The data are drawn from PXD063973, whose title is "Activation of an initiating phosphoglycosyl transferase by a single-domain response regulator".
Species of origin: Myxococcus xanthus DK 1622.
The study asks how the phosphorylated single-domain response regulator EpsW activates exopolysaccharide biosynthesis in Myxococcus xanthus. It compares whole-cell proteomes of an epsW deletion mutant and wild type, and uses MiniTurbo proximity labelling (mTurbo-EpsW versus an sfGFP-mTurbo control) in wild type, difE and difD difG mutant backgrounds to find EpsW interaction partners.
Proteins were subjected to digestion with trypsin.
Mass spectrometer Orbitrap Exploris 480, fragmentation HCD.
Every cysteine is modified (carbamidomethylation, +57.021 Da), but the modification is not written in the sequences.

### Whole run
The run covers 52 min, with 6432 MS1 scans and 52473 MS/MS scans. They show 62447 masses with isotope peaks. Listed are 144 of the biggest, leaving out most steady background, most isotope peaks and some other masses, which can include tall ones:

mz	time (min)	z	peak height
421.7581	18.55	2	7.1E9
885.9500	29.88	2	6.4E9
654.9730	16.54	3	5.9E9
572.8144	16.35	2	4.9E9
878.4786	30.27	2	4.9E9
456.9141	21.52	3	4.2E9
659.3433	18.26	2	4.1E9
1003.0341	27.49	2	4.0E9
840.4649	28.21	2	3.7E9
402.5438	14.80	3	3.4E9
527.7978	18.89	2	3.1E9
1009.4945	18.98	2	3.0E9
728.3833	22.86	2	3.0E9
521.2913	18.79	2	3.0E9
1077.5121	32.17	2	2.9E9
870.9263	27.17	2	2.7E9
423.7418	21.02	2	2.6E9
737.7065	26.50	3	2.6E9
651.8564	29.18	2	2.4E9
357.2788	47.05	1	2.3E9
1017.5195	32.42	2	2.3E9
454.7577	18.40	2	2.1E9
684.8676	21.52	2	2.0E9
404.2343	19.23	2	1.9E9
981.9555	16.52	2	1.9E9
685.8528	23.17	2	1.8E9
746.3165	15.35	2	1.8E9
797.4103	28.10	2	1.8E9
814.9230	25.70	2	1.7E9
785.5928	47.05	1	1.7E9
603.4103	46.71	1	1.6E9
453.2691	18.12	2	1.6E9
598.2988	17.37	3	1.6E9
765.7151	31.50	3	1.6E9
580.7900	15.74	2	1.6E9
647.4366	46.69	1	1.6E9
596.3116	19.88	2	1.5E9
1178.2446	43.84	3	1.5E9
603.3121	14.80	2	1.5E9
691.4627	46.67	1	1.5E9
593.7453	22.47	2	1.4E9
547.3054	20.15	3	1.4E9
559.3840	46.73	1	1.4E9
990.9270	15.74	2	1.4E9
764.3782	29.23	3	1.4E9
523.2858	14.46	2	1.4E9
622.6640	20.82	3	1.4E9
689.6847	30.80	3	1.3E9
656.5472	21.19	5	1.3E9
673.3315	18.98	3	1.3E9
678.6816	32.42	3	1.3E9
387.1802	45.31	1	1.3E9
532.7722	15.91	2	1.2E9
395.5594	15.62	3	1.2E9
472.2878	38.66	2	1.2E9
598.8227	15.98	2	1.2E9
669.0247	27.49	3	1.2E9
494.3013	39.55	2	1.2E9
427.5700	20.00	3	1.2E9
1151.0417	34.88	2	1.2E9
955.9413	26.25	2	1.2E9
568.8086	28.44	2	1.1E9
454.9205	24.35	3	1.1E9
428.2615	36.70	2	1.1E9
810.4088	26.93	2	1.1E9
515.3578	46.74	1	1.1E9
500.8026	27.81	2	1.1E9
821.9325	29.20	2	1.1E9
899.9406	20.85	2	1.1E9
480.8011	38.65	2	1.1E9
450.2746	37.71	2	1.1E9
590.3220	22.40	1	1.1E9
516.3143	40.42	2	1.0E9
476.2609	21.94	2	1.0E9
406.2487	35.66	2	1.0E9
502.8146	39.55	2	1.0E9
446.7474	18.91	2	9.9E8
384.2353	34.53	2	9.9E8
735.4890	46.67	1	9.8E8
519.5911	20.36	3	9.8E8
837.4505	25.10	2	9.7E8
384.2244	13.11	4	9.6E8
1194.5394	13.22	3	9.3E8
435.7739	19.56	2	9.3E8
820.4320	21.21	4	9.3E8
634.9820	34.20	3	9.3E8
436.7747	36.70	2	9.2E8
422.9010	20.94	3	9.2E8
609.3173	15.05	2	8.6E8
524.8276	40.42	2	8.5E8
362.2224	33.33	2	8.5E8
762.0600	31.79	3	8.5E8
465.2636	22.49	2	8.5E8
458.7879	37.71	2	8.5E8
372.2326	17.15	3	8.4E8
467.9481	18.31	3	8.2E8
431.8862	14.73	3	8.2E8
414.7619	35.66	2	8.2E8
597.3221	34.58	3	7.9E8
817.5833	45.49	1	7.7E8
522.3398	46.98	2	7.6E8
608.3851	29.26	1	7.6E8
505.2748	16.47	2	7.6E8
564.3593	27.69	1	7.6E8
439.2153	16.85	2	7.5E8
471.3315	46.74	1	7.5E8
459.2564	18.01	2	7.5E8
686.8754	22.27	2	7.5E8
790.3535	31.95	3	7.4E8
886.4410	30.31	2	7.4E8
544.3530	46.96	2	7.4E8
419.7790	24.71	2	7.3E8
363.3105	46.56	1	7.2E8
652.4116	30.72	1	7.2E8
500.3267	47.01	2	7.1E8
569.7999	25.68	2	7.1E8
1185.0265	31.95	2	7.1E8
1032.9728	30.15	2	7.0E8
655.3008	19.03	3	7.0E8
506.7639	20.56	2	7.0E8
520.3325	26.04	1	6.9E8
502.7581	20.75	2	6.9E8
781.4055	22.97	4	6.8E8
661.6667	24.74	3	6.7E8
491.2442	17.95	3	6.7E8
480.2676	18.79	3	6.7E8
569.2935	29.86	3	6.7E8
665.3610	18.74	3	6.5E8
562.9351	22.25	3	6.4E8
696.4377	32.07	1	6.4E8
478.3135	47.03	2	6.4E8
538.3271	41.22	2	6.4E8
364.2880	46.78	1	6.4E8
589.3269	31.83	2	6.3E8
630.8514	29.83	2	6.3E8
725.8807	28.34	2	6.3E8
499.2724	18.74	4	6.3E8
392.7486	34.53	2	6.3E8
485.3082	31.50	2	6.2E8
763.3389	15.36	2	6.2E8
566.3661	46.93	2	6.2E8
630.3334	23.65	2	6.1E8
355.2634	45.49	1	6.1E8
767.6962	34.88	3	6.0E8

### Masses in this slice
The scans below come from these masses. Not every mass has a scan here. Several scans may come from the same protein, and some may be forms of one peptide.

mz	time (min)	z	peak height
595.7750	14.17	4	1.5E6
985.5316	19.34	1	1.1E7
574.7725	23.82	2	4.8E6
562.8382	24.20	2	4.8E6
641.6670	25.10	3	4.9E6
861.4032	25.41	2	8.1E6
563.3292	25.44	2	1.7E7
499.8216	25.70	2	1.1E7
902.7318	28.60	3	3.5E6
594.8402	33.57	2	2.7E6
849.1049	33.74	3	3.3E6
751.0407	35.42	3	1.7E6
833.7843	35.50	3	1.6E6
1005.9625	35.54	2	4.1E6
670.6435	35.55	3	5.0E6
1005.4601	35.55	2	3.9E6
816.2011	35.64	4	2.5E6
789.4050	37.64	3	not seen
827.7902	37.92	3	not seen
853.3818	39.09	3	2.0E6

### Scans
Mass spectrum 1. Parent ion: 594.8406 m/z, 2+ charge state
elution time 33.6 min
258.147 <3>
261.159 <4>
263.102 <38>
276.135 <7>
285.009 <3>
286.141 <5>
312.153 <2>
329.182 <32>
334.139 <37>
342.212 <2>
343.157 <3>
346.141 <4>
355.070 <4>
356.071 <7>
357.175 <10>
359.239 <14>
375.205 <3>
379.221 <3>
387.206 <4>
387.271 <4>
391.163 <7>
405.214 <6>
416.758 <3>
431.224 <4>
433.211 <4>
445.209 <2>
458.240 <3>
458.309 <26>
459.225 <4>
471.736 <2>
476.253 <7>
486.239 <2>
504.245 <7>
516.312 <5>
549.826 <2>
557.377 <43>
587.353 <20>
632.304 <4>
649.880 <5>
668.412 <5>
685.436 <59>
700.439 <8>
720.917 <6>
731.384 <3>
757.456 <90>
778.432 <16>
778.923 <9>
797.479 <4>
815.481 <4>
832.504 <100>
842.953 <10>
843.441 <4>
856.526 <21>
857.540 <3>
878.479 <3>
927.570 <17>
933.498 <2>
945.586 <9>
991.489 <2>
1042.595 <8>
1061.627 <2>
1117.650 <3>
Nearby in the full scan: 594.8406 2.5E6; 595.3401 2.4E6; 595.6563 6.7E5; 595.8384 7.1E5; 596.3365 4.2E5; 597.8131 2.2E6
Fragment annotation: [(359.239, "y3 +LAR"), (458.309, "y4 +V"), (557.377, "y5 +V"), (685.436, "y6 +Q"), (832.504, "y7 +F"), (416.758, "y7²⁺"), (945.586, "y8 +I"), (1117.650, "y10 +GD"), (357.175, "b4"), (504.245, "b5 +F"), (632.304, "b6 +Q"), (342.212, "y3-NH3"), (668.412, "y6-NH3"), (815.481, "y7-NH3"), (1042.595, "y9-H2O"), (486.239, "b5-H2O"), (329.182, "a4"), (476.253, "a5"), (261.159, "internal IF"), (276.135, "internal FQ"), (286.141, "internal GDI"), (375.205, "internal FQV")]
Top hit: AGDIFQVVLAR
Reliability: near certain, 99%
From: Anthranilate synthase, component I (MXAN_6072, Q1CZG6)
Another precursor seems to contribute: FDAVGLAELVR, charge 2, m/z 595.33; its peaks: b2 263.102, b3 334.139, y3 387.271, b4 433.211, y4 516.312, y5 587.353, y6 700.439, y7 757.456, y8 856.526

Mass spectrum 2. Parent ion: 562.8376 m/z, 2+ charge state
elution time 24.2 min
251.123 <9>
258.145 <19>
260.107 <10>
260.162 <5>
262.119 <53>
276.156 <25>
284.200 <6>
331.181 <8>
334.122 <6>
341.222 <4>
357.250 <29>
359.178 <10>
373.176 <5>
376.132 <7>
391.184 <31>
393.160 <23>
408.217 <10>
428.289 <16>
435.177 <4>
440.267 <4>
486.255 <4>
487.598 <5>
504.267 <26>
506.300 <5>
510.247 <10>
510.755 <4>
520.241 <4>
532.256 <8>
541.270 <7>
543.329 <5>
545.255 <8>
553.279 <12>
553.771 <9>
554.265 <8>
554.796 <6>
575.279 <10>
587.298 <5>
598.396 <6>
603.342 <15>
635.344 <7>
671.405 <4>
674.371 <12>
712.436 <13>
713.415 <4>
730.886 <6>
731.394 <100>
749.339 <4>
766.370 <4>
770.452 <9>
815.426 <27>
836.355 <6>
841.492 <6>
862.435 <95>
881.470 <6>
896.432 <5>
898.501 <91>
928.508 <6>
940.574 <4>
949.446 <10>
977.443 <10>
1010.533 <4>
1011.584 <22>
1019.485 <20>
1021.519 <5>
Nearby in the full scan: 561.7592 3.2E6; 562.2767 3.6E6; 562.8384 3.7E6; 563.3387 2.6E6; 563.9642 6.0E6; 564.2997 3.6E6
Fragment annotation: [(357.250, "y3 +PLK"), (428.289, "y4 +A"), (598.396, "y6 +GI"), (712.436, "y7 +N"), (841.492, "y8 +E"), (898.501, "y9 +G"), (1011.584, "y10 +L"), (506.300, "y10²⁺"), (284.200, "b3 +ILG"), (881.470, "y9-NH3"), (510.247, "b5-NH3")]
Top hit: ILGENGIAPLK
Reliability: near certain, 99%
From: 4-vinyl reductase 4VR domain-containing protein (MXAN_6755, Q1CXK1)
Another precursor seems to contribute: NFMGAVIDEK, charge 2, m/z 562.28; its peaks: b2 262.119, y2 276.156, y3 391.184, b3 393.160, y4 504.267, y5 603.342, y6 674.371, y7 731.394, y8 862.435, b9 977.443

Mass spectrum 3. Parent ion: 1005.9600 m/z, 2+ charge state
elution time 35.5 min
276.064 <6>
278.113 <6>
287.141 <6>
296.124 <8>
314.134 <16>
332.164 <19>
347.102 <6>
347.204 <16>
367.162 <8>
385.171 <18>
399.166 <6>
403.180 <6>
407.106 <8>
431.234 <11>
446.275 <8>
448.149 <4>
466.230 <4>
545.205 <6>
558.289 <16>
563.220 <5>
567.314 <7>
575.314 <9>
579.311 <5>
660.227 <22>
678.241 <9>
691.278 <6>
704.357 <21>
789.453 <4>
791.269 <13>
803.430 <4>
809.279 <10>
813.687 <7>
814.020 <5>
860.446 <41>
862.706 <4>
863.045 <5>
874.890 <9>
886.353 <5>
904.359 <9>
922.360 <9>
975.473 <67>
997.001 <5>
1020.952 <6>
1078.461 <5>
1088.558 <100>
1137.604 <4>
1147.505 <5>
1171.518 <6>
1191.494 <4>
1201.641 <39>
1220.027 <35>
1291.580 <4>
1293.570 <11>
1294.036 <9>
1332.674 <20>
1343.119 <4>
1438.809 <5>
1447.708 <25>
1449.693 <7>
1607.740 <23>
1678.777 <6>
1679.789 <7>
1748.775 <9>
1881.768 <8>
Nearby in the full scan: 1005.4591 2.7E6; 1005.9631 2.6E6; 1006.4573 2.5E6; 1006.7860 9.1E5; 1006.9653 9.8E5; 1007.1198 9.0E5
Fragment annotation: [(347.204, "y3 +TAR"), (446.275, "y4 +V"), (575.314, "y5 +E"), (704.357, "y6 +E"), (803.430, "y7 +V"), (860.446, "y8 +G"), (975.473, "y9 +D"), (1088.558, "y10 +I"), (1201.641, "y11 +I"), (1332.674, "y12 +M"), (1447.708, "y13 +D"), (1607.740, "y14 +C"), (1678.777, "y15 +A"), (403.180, "b4"), (678.241, "b6 +CD"), (809.279, "b7 +M"), (922.360, "b8 +I"), (558.289, "y5-NH3"), (314.134, "b3-H2O"), (385.171, "b4-H2O"), (545.205, "b5-H2O"), (660.227, "b6-H2O"), (791.269, "b7-H2O"), (904.359, "b8-H2O"), (276.064, "internal CD"), (347.102, "internal ACD"), (407.106, "internal CDM"), (448.149, "internal TACD"), (1679.789, "y15 iso1")]
Top hit: ETTACDMIIDGVEEVTAR as its M+1 isotope
Reliability: near certain, 99%
From: Glutathione S-transferase (MXAN_3623, Q1D6B3)

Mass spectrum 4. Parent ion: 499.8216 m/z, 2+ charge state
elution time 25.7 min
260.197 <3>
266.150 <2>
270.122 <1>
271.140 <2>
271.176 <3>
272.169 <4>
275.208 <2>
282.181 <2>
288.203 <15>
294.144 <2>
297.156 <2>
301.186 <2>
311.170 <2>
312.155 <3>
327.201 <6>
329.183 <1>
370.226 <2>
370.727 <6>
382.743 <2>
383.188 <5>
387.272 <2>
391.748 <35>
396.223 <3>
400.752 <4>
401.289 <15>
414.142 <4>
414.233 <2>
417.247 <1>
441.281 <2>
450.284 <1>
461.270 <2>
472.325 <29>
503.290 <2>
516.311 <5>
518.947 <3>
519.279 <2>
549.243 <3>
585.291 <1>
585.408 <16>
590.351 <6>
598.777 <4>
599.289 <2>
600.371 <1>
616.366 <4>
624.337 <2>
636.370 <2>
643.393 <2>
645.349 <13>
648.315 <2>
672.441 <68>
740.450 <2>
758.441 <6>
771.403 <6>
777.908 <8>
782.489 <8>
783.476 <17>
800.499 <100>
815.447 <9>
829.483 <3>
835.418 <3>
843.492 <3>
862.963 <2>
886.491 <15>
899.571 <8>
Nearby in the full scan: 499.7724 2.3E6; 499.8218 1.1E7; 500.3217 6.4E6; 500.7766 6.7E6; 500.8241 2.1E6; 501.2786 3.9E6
Fragment annotation: [(288.203, "y2 +LR"), (401.289, "y3 +I"), (472.325, "y4 +A"), (585.408, "y5 +L"), (672.441, "y6 +S"), (800.499, "y7 +Q"), (400.752, "y7²⁺"), (899.571, "y8 +V"), (450.284, "y8²⁺"), (327.201, "b3 +VVQ"), (414.233, "b4 +S"), (271.176, "y2-NH3"), (782.489, "y7-H2O"), (783.476, "y7-NH3"), (391.748, "y7-H2O²⁺"), (441.281, "y8-H2O²⁺"), (396.223, "b4-H2O"), (311.170, "internal QSL-H2O"), (329.183, "internal QSL")]
Top hit: VVQSLAILR
Reliability: near certain, 99%
From: Glutathione S-transferase (MXAN_3623, Q1D6B3)

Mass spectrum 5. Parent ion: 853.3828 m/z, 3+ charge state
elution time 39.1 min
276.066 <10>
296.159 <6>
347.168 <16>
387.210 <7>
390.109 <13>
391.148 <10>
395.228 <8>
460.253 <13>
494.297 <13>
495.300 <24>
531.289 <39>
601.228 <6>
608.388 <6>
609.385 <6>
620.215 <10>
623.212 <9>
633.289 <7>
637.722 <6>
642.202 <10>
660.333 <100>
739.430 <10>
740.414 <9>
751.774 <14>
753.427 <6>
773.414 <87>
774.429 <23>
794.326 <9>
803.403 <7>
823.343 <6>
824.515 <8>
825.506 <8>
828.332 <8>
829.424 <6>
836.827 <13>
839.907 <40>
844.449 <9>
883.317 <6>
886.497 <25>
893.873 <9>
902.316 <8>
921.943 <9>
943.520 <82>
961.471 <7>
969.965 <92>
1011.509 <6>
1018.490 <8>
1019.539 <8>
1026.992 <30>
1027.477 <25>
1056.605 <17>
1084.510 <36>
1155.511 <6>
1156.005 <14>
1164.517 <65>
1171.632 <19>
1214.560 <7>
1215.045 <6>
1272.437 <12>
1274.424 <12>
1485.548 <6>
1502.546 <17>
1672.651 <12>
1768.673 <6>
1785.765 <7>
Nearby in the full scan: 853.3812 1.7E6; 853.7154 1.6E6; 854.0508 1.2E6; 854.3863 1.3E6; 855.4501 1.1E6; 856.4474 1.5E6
Fragment annotation: [(347.168, "y3 +GDR"), (460.253, "y4 +I"), (531.289, "y5 +A"), (660.333, "y6 +E"), (773.414, "y7 +I"), (387.210, "y7²⁺"), (886.497, "y8 +L"), (943.520, "y9 +G"), (1056.605, "y10 +L"), (1171.632, "y11 +D"), (839.907, "y15²⁺"), (969.965, "y17²⁺ +PY"), (1026.992, "y18²⁺ +N"), (1084.510, "y19²⁺ +D"), (1164.517, "y20²⁺ +C"), (391.148, "b3 +MVC"), (620.215, "b5 +DN"), (1274.424, "b10"), (1502.546, "b12 +LD"), (1672.651, "b14 +LG"), (1155.511, "y20-H2O²⁺"), (1156.005, "y20-NH3²⁺"), (276.066, "internal CD"), (390.109, "internal CDN"), (623.212, "internal PCD[+21.9819]LD")]
Top hit: MVCDNPYPCDLDLGLIEAIGDR + a sodium ion in place of a proton (+21.982 Da) (site open)
Reliability: very likely, 90%
From: 4-vinyl reductase 4VR domain-containing protein (MXAN_6755, Q1CXK1)

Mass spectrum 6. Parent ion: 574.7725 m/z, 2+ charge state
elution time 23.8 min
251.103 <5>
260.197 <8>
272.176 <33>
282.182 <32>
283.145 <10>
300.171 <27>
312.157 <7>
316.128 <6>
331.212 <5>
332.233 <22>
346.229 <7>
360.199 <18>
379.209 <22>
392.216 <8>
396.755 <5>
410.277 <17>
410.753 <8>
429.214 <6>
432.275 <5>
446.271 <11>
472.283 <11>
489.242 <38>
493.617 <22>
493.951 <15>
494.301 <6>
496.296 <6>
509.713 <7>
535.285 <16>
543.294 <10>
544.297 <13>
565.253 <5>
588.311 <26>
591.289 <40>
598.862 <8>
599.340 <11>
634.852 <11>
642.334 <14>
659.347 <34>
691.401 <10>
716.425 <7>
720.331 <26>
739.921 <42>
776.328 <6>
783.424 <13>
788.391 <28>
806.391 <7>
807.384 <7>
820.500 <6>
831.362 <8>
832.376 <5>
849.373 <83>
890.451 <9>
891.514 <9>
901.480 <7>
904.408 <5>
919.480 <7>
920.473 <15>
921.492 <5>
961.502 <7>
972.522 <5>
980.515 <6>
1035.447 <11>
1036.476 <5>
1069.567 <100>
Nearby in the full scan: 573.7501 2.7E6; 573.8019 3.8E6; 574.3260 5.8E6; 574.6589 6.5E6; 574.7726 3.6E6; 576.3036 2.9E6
Fragment annotation: [(379.209, "y3 +GFR"), (591.289, "y5 +PD"), (720.331, "y6 +E"), (849.373, "y7 +E"), (1035.447, "y8 +W"), (300.171, "b2 +LW"), (429.214, "b3 +E"), (831.362, "y7-H2O"), (509.713, "y8-NH3²⁺"), (272.176, "a2")]
Top hit: LWEEPDGFR
Reliability: near certain, 99%
From: Glutathione S-transferase (MXAN_3623, Q1D6B3)

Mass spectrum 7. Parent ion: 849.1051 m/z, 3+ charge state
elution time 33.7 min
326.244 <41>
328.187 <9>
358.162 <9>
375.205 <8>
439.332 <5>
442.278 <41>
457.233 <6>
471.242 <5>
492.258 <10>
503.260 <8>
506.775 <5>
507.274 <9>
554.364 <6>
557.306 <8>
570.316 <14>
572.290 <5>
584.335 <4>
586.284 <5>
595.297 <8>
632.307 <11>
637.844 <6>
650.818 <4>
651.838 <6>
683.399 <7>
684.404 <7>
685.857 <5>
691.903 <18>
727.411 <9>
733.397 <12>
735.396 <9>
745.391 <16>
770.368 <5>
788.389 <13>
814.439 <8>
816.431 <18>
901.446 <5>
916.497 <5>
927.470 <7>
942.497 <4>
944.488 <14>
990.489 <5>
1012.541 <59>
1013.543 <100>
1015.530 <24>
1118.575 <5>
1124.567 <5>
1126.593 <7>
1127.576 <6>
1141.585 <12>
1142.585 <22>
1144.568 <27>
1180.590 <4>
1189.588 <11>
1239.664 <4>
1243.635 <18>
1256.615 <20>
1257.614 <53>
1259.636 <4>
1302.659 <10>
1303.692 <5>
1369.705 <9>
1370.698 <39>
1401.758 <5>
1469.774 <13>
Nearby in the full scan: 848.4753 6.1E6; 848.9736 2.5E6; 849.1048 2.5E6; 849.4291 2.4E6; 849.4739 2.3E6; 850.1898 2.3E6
Fragment annotation: [(375.205, "y3 +MPK"), (503.260, "y4 +Q"), (632.307, "y5 +E"), (745.391, "y6 +L"), (816.431, "y7 +A"), (944.488, "y8 +Q"), (1015.530, "y9 +A"), (1144.568, "y10 +E"), (1243.635, "y11 +V"), (942.497, "y18²⁺"), (1180.590, "y22²⁺"), (990.489, "b10"), (1189.588, "b12 +QA"), (595.297, "b12²⁺"), (1302.659, "b13 +L"), (651.838, "b13²⁺"), (927.470, "y8-NH3"), (586.284, "b12-H2O²⁺")]
Top hit: GKYPDTASGLQALVEAQALEQMPK
Reliability: near certain, 99%
From: Type II secretion system core protein G (BHS09_12030, A0AAE6FYP5)
Another precursor seems to contribute: LLVLDEPTSGLDPLGR, charge 2, m/z 847.97; its peaks: b3 326.244, y4 442.278, y5 557.306, b6 683.399, y7 727.411, y8 814.439, y10 1012.541, y11 1141.585, y12 1256.615

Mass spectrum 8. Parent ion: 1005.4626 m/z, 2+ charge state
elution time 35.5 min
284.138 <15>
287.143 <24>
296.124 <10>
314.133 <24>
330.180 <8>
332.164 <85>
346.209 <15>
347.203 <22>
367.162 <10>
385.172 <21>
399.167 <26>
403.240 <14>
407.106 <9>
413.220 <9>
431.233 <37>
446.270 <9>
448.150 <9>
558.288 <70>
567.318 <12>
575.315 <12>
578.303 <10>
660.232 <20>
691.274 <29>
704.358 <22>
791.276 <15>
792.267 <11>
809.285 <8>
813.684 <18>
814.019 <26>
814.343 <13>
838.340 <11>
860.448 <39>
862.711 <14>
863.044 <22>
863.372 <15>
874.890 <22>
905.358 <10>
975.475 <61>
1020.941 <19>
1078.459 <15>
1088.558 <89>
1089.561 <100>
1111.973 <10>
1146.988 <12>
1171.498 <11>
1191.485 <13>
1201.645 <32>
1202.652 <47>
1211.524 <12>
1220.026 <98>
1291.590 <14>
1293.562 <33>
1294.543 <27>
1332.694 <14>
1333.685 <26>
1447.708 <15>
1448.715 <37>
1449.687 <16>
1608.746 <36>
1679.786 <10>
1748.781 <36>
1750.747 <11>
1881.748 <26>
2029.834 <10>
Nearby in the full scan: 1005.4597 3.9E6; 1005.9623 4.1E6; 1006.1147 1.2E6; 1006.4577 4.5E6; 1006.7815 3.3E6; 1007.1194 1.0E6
Fragment annotation: [(347.203, "y3 +TAR"), (446.270, "y4 +V"), (575.315, "y5 +E"), (704.358, "y6 +E"), (860.448, "y8 +GV"), (975.475, "y9 +D"), (1088.558, "y10 +I"), (1201.645, "y11 +I"), (1332.694, "y12 +M"), (1447.708, "y13 +D"), (809.285, "b7"), (330.180, "y3-NH3"), (558.288, "y5-NH3"), (314.133, "b3-H2O"), (385.172, "b4-H2O"), (660.232, "b6-H2O"), (791.276, "b7-H2O"), (407.106, "internal CDM"), (448.150, "internal TACD"), (1089.561, "y10 iso1"), (1202.652, "y11 iso1")]
Top hit: ETTACDMIIDGVEEVTAR
Reliability: near certain, 99%
From: Glutathione S-transferase (MXAN_3623, Q1D6B3)

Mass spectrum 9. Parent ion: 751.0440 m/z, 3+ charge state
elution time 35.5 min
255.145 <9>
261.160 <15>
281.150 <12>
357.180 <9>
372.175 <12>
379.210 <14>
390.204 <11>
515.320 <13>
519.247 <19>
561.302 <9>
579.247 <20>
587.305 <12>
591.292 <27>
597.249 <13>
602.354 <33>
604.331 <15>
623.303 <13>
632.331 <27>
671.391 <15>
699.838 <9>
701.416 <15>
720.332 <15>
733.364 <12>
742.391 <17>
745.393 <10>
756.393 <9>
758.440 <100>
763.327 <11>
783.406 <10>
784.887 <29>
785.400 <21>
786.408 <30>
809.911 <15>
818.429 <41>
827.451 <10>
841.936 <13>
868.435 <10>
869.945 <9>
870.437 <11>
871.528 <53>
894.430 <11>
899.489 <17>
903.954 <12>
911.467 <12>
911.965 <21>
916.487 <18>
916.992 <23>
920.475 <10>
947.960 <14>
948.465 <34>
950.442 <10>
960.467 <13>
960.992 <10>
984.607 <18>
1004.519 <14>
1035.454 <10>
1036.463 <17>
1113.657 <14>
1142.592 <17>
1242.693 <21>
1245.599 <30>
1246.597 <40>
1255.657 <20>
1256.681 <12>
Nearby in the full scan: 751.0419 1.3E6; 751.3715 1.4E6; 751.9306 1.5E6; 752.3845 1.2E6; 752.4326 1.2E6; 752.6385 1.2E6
Fragment annotation: [(379.210, "y3 +GFR"), (591.292, "y5 +PD"), (720.332, "y6 +E"), (1035.454, "y8 +WE"), (1245.599, "y10 +PL"), (623.303, "y10²⁺"), (1004.519, "b10"), (785.400, "y13-H2O²⁺"), (894.430, "y15-H2O²⁺"), (756.393, "b14-H2O²⁺"), (869.945, "b16-NH3²⁺"), (1036.463, "y8 iso1"), (1246.597, "y10 iso1")]
Top hit: AAGMLAFDKVPLWEEPDGFR as its M+2 isotope
Reliability: likely, 70%
From: Glutathione S-transferase (MXAN_3623, Q1D6B3), if the peptide is right

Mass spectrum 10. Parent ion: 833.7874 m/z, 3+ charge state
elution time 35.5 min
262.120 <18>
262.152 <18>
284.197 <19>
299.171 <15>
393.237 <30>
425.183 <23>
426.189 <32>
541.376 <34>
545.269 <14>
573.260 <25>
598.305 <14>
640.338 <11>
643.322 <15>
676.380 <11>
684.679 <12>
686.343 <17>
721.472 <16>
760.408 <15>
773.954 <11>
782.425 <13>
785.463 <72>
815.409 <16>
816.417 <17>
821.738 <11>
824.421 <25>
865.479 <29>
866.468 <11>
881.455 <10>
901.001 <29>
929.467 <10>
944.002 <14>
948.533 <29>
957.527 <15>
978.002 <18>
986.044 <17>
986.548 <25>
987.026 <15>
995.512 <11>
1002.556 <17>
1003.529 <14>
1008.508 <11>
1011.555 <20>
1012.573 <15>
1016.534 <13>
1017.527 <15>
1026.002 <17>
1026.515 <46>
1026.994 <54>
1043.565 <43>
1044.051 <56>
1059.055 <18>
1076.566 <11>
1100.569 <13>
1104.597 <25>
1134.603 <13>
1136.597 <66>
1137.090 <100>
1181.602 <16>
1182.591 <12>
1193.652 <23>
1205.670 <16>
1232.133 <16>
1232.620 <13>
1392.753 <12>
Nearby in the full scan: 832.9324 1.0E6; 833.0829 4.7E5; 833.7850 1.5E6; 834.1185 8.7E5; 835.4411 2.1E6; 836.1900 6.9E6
Fragment annotation: [(541.376, "y5"), (785.463, "y7 +PM[+15.9949]"), (393.237, "y7²⁺"), (948.533, "y8 +Y"), (1134.603, "y9 +W"), (1205.670, "y10 +A"), (760.408, "y13²⁺ +KAD"), (865.479, "y15²⁺ +PL"), (901.001, "y16²⁺ +A"), (957.527, "y17²⁺ +I"), (986.044, "y18²⁺ +G"), (1043.565, "y19²⁺ +N[+0.9840]"), (1136.597, "y21²⁺ +GE"), (284.197, "b3 +ILG"), (866.468, "b9"), (1104.597, "y21-CH4SO²⁺"), (986.548, "y18²⁺ iso1"), (1137.090, "y21²⁺ iso1")]
Top hit: ILGEN[+0.9840]GIAPLKADAWYPM[+15.9949]PALLK as its M+1 isotope
Reliability: very likely, 90%
From: 4-vinyl reductase 4VR domain-containing protein (MXAN_6755, Q1CXK1)

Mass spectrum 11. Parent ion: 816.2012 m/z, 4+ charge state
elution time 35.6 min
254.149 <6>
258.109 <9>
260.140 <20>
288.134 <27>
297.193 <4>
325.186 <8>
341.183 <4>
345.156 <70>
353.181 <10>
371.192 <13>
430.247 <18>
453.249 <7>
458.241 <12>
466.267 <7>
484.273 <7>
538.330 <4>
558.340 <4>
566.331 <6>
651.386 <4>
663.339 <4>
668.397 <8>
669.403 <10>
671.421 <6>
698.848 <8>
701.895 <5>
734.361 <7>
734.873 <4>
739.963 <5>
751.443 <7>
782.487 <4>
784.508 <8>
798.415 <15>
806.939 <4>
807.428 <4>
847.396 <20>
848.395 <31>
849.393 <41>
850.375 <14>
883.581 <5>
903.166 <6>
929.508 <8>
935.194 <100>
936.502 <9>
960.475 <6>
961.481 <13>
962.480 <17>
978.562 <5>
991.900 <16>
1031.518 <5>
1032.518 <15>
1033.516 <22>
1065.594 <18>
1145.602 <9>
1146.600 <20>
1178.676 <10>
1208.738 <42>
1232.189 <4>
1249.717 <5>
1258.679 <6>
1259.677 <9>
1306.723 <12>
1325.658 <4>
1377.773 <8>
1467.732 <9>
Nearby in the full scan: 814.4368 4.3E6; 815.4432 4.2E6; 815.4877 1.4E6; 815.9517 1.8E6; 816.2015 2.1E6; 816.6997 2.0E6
Fragment annotation: nothing assigned
Top hit: not identified
Some peaks fit a peptide that may have been co-isolated: GPVAGALSQVSFGSLLK, charge 2, m/z 815.96; its peaks: b3 254.149, b4 325.186, b6 453.249, b7 566.331, y9 978.562, y10 1065.594, y11 1178.676, y12 1249.717, y14 1377.773

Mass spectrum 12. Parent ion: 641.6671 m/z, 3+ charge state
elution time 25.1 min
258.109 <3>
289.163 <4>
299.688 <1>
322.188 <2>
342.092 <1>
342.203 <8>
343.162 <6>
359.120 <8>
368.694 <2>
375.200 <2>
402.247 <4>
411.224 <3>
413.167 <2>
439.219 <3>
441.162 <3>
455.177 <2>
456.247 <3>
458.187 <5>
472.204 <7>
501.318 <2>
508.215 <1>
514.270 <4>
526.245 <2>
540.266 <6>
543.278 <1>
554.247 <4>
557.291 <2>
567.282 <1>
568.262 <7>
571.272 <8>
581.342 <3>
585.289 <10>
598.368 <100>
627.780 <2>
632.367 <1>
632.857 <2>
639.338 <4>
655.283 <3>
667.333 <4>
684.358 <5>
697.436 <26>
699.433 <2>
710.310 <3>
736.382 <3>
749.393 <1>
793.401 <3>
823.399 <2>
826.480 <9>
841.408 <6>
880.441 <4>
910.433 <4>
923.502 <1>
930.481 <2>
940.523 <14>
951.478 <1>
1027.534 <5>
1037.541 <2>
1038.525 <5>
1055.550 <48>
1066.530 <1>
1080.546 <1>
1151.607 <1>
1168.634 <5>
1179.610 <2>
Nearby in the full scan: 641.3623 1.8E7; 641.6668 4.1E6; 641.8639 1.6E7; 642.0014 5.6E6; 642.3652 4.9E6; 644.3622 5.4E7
Fragment annotation: [(930.481, "y8"), (1027.534, "y9 +P"), (514.270, "y9²⁺"), (841.408, "y15²⁺"), (749.393, "b7"), (375.200, "b7²⁺"), (880.441, "b16-NH3²⁺")]
Top hit: KIPDSAHFPPDIDTLEK
Reliability: very likely, 90%
From: 4-vinyl reductase 4VR domain-containing protein (MXAN_6755, Q1CXK1)
Another precursor seems to contribute: ILDNEVPVLNR, charge 2, m/z 641.36; its peaks: y2 289.163, b3 342.203, y3 402.247, b4 456.247, y4 501.318, b5 585.289, y5 598.368, b6 684.358, y6 697.436, y7 826.480, y8 940.523, y9 1055.550, y10 1168.634

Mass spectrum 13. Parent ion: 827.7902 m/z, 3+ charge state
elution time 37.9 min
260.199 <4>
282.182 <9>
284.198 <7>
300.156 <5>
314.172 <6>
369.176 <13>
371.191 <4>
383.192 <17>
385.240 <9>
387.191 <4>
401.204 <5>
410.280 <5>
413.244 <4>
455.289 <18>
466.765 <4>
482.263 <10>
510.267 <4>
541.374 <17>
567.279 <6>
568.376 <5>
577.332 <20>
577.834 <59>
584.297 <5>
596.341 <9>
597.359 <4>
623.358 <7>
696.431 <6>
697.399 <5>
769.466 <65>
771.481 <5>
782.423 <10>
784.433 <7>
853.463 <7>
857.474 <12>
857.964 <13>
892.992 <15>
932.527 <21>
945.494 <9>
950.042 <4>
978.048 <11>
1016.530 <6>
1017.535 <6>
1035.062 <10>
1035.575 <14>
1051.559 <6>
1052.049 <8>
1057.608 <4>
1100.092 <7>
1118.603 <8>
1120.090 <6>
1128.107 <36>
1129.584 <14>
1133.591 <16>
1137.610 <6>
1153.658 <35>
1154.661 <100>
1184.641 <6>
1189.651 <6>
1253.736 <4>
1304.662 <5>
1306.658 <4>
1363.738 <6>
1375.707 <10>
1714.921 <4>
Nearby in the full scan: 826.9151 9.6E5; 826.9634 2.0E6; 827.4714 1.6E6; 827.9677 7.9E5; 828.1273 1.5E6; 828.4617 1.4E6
Fragment annotation: [(260.199, "y2 +LK"), (541.374, "y5 +PAL"), (769.466, "y7 +PM"), (385.240, "y7²⁺"), (932.527, "y8 +Y"), (466.765, "y8²⁺"), (1118.603, "y9 +W"), (1189.651, "y10 +A"), (1304.662, "y11 +D"), (1375.707, "y12 +A"), (857.474, "y15²⁺ +PLK"), (892.992, "y16²⁺ +A"), (978.048, "y18²⁺ +GI"), (1035.062, "y19²⁺ +N"), (1128.107, "y21²⁺ +GE"), (1184.641, "y22²⁺ +L"), (284.198, "b3 +ILG"), (413.244, "b4 +E"), (584.297, "b6 +NG"), (697.399, "b7 +I"), (1363.738, "b14"), (567.279, "b6-NH3"), (282.182, "internal IAP"), (300.156, "internal LGE"), (596.341, "internal PLKADA"), (623.358, "internal PMPALL")]
Top hit: ILGENGIAPLKADAWYPMPALLK
Reliability: near certain, 99%
From: 4-vinyl reductase 4VR domain-containing protein (MXAN_6755, Q1CXK1)

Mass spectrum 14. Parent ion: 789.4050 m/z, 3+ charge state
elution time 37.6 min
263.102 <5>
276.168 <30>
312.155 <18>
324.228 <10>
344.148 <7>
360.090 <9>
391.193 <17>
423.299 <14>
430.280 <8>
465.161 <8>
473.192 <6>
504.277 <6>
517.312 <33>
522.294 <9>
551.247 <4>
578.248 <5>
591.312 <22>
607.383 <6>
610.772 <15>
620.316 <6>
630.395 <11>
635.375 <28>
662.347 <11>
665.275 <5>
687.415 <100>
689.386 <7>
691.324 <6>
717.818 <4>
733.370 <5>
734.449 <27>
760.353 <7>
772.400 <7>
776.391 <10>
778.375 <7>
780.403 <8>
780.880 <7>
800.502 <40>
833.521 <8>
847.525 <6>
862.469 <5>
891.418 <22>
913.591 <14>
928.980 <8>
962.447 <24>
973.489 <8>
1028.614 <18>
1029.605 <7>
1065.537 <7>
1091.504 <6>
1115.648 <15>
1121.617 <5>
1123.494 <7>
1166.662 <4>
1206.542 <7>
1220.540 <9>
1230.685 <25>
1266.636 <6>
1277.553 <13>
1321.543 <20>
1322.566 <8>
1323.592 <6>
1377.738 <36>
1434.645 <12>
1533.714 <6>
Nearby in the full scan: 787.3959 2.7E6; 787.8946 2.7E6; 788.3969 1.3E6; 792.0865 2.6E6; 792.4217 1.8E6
Fragment annotation: [(276.168, "y2 +TR"), (391.193, "y3 +D"), (504.277, "y4 +I"), (591.312, "y5 +S"), (662.347, "y6 +A"), (776.391, "y7 +N"), (891.418, "y8 +D"), (962.447, "y9 +A"), (1091.504, "y10 +E"), (1206.542, "y11 +D"), (1321.543, "y12 +D"), (1434.645, "y13 +I"), (717.818, "y13²⁺"), (1533.714, "y14 +V"), (928.980, "y17²⁺ +PLL"), (833.521, "b8"), (312.155, "internal VPD"), (324.228, "internal PLL"), (344.148, "internal IDD"), (423.299, "internal VPLL"), (473.192, "internal IDDE"), (522.294, "internal PDVPL"), (635.375, "internal PDVPLL")]
Top hit: VVPDVPLLVIDDEADNASIDTR
Reliability: near certain, 99%
From: Putative endonuclease Z1 domain-containing protein (MXAN_3602, Q1D6D3)

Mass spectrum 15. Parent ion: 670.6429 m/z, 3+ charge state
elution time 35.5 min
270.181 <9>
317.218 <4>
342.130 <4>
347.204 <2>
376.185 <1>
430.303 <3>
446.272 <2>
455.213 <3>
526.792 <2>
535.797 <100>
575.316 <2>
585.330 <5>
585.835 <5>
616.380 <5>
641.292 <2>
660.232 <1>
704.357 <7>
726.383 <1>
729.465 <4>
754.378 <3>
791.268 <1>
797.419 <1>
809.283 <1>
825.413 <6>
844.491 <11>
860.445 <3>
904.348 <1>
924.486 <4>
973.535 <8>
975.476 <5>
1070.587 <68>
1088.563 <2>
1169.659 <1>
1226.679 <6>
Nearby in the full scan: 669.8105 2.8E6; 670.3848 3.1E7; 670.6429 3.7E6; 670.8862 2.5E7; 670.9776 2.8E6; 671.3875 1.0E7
Same neutral mass as scan 8, in a different charge state and at about the same time. The peaks in common include that scan's b7, y3, y4, y5, y6, y8, y9 and y10.
Fragment annotation: [(347.204, "y3 +TAR"), (446.272, "y4 +V"), (575.316, "y5 +E"), (704.357, "y6 +E"), (860.445, "y8 +GV"), (975.476, "y9 +D"), (1088.563, "y10 +I"), (809.283, "b7"), (660.232, "b6-H2O"), (791.268, "b7-H2O"), (904.348, "b8-H2O")]
Top hit: ETTACDMIIDGVEEVTAR
Reliability: very likely, 90%
From: Glutathione S-transferase (MXAN_3623, Q1D6B3)
Another precursor seems to contribute: IGVPEDIWLAVK, charge 2, m/z 670.39; its peaks: b3 270.181, y3 317.218, y4 430.303, y5 616.380, y6 729.465, y7 844.491, y8 973.535, y9 1070.587, y10 1169.659, y11 1226.679

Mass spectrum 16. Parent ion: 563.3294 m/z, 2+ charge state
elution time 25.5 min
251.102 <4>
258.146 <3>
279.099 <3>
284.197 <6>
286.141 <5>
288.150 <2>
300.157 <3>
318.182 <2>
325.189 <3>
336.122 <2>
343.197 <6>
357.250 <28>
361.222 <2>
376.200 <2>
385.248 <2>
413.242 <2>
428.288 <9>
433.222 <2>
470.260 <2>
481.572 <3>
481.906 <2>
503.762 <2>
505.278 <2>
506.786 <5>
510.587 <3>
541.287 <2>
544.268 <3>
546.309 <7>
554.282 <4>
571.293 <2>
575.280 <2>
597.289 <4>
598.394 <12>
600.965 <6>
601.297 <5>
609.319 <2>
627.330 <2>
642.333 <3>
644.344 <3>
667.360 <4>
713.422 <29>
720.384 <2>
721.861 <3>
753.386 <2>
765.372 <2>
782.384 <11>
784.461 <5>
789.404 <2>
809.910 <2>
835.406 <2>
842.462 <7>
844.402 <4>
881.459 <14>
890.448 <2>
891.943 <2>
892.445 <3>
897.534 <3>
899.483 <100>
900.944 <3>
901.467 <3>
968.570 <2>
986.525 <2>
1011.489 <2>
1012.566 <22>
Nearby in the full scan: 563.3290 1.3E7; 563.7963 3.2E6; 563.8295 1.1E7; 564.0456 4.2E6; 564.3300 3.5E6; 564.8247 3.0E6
Relative to scan 2, this peptide measures about 0.98 Da heavier. Recurring here: scan 2's b3, y3, y4 and y6. Shifted by that mass, divided by the ion's charge: scan 2's y7 to 713.422, y8 to 842.462, y9 to 899.483, y10 to 1012.566, y10²⁺ to 506.786.
Fragment annotation: [(357.250, "y3 +PLK"), (428.288, "y4 +A"), (598.394, "y6 +GI"), (713.422, "y7 +N[+0.9840]"), (842.462, "y8 +E"), (899.483, "y9 +G"), (1012.566, "y10 +L"), (506.786, "y10²⁺"), (284.197, "b3 +ILG"), (413.242, "b4 +E"), (385.248, "a4"), (286.141, "internal N[+0.9840]GI"), (300.157, "internal LGE")]
Top hit: ILGEN[+0.9840]GIAPLK
Reliability: near certain, 99%
From: 4-vinyl reductase 4VR domain-containing protein (MXAN_6755, Q1CXK1)

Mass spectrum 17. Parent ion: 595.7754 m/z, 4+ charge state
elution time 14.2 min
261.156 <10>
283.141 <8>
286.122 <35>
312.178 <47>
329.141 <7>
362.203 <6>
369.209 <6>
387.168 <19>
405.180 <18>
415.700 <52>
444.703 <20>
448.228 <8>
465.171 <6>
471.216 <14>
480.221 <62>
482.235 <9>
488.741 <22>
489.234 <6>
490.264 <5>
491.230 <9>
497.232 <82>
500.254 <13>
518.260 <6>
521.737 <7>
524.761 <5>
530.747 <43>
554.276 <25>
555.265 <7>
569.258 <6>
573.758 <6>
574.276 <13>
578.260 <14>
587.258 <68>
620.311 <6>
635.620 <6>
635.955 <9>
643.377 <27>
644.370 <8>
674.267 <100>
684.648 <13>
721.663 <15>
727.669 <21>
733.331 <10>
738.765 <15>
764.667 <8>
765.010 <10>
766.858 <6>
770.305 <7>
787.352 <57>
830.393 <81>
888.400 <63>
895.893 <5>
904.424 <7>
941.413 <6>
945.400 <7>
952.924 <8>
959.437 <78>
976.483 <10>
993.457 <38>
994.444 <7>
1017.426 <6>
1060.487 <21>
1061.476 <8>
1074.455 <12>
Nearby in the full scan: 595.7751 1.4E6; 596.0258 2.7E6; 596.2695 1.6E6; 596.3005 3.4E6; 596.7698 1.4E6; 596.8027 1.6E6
Fragment annotation: [(261.156, "y2 +NK"), (643.377, "y6"), (448.228, "y8²⁺ +HD"), (554.276, "y10²⁺ +PD"), (952.924, "y17²⁺"), (635.620, "y17³⁺"), (684.648, "y18³⁺ +F"), (727.669, "y19³⁺ +E"), (329.141, "b3 +AQE"), (1061.476, "b9"), (1060.487, "b19²⁺"), (993.457, "y9-NH3"), (497.232, "y9-NH3²⁺"), (387.168, "internal QEF-H2O"), (405.180, "internal QEF"), (465.171, "internal DPDH"), (635.955, "y17³⁺ iso1")]
Top hit: AQEFNEEGRPDPDHDPTAINK
Reliability: very likely, 90%
From: Putative endonuclease Z1 domain-containing protein (MXAN_3602, Q1D6D3)

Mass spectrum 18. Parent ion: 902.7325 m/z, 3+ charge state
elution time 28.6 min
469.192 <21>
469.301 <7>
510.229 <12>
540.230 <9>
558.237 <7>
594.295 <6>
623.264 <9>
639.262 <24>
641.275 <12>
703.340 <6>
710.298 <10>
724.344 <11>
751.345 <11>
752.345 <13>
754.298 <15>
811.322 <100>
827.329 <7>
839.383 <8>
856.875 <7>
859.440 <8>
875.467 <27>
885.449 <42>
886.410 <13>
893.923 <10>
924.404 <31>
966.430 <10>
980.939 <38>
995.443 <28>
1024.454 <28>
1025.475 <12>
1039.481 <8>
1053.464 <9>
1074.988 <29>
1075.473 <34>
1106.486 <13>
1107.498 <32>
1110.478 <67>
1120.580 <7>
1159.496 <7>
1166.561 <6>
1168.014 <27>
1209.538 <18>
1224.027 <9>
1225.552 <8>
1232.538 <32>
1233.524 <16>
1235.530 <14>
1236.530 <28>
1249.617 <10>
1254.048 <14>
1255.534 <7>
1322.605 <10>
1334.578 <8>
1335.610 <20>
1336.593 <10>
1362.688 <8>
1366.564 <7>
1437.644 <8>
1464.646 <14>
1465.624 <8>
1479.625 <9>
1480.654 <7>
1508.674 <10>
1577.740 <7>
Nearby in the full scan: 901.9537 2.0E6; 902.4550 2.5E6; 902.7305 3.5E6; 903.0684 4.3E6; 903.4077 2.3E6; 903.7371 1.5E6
Fragment annotation: [(510.229, "y4"), (639.262, "y5 +E"), (754.298, "y6 +D"), (811.322, "y7 +G"), (924.404, "y8 +L"), (995.443, "y9 +A"), (1110.478, "y10 +D"), (1209.538, "y11 +V"), (1322.605, "y12 +L"), (1437.644, "y13 +D"), (1508.674, "y14 +A"), (980.939, "y18²⁺"), (1024.454, "y19²⁺ +S"), (1074.988, "y20²⁺ +T"), (1168.014, "y22²⁺ +DA"), (1232.538, "y23²⁺ +E"), (558.237, "b5"), (1159.496, "y22-NH3²⁺"), (1224.027, "y23-NH3²⁺"), (469.192, "b4-H2O"), (540.230, "b5-H2O"), (641.275, "b6-H2O"), (1366.564, "b13-H2O"), (1479.625, "b14-H2O")]
Top hit: ELEDATSPMSHADLVDALGDEGYDR
Reliability: near certain, 99%
From: Transcriptional regulator, Fur family (MXAN_6967, Q1CWZ1)
Another precursor seems to contribute: LLLEVEGYYNQGNYK, charge 2, m/z 901.95; its peaks: b4 469.301, y7 886.410, y9 1106.486, y10 1235.530

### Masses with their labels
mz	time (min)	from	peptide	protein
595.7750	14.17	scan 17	AQEFNEEGRPDPDHDPTAINK	Putative endonuclease Z1 domain-containing protein (Q1D6D3)
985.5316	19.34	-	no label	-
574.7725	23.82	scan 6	LWEEPDGFR	Glutathione S-transferase (Q1D6B3)
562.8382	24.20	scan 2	ILGENGIAPLK	4-vinyl reductase 4VR domain-containing protein (Q1CXK1)
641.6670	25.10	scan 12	KIPDSAHFPPDIDTLEK	4-vinyl reductase 4VR domain-containing protein (Q1CXK1)
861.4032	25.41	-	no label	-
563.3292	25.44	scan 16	ILGEN[+0.9840]GIAPLK	4-vinyl reductase 4VR domain-containing protein (Q1CXK1)
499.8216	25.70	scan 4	VVQSLAILR	Glutathione S-transferase (Q1D6B3)
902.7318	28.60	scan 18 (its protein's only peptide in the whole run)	ELEDATSPMSHADLVDALGDEGYDR	Transcriptional regulator, Fur family (Q1CWZ1) (rests on one peptide)
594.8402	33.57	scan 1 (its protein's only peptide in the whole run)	AGDIFQVVLAR	Anthranilate synthase, component I (Q1CZG6) (rests on one peptide)
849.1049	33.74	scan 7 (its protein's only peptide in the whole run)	GKYPDTASGLQALVEAQALEQMPK	Type II secretion system core protein G (A0AAE6FYP5) (rests on one peptide)
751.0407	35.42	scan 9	AAGMLAFDKVPLWEEPDGFR as its M+2 isotope (uncertain)	Glutathione S-transferase (Q1D6B3), if the peptide is right
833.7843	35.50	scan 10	ILGEN[+0.9840]GIAPLKADAWYPM[+15.9949]PALLK as its M+1 isotope	4-vinyl reductase 4VR domain-containing protein (Q1CXK1)
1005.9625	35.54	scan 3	ETTACDMIIDGVEEVTAR as its M+1 isotope	Glutathione S-transferase (Q1D6B3)
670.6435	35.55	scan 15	ETTACDMIIDGVEEVTAR	Glutathione S-transferase (Q1D6B3)
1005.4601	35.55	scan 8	ETTACDMIIDGVEEVTAR	Glutathione S-transferase (Q1D6B3)
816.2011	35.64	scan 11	no label	-
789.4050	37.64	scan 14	VVPDVPLLVIDDEADNASIDTR	Putative endonuclease Z1 domain-containing protein (Q1D6D3)
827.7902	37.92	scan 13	ILGENGIAPLKADAWYPMPALLK	4-vinyl reductase 4VR domain-containing protein (Q1CXK1)
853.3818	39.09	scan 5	MVCDNPYPCDLDLGLIEAIGDR, carrying a sodium ion in place of a proton (+21.982 Da) at an undetermined site	4-vinyl reductase 4VR domain-containing protein (Q1CXK1)

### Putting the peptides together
- Scans 2, 5, 10, 12, 13 and 16: 4 peptides of 4-vinyl reductase 4VR domain-containing protein (MXAN_6755, Q1CXK1). These scans cover residues 46-68, 88-104 and 138-159 of its 191 residues.
- Scans 3, 4, 6, 8 and 15: 3 peptides of Glutathione S-transferase (MXAN_3623, Q1D6B3). These scans cover residues 68-85 and 100-117 of its 228 residues. Scan 9 may belong here too.
- Scans 14 and 17: 2 peptides of Putative endonuclease Z1 domain-containing protein (MXAN_3602, Q1D6D3). These scans cover residues 282-324 of its 951 residues.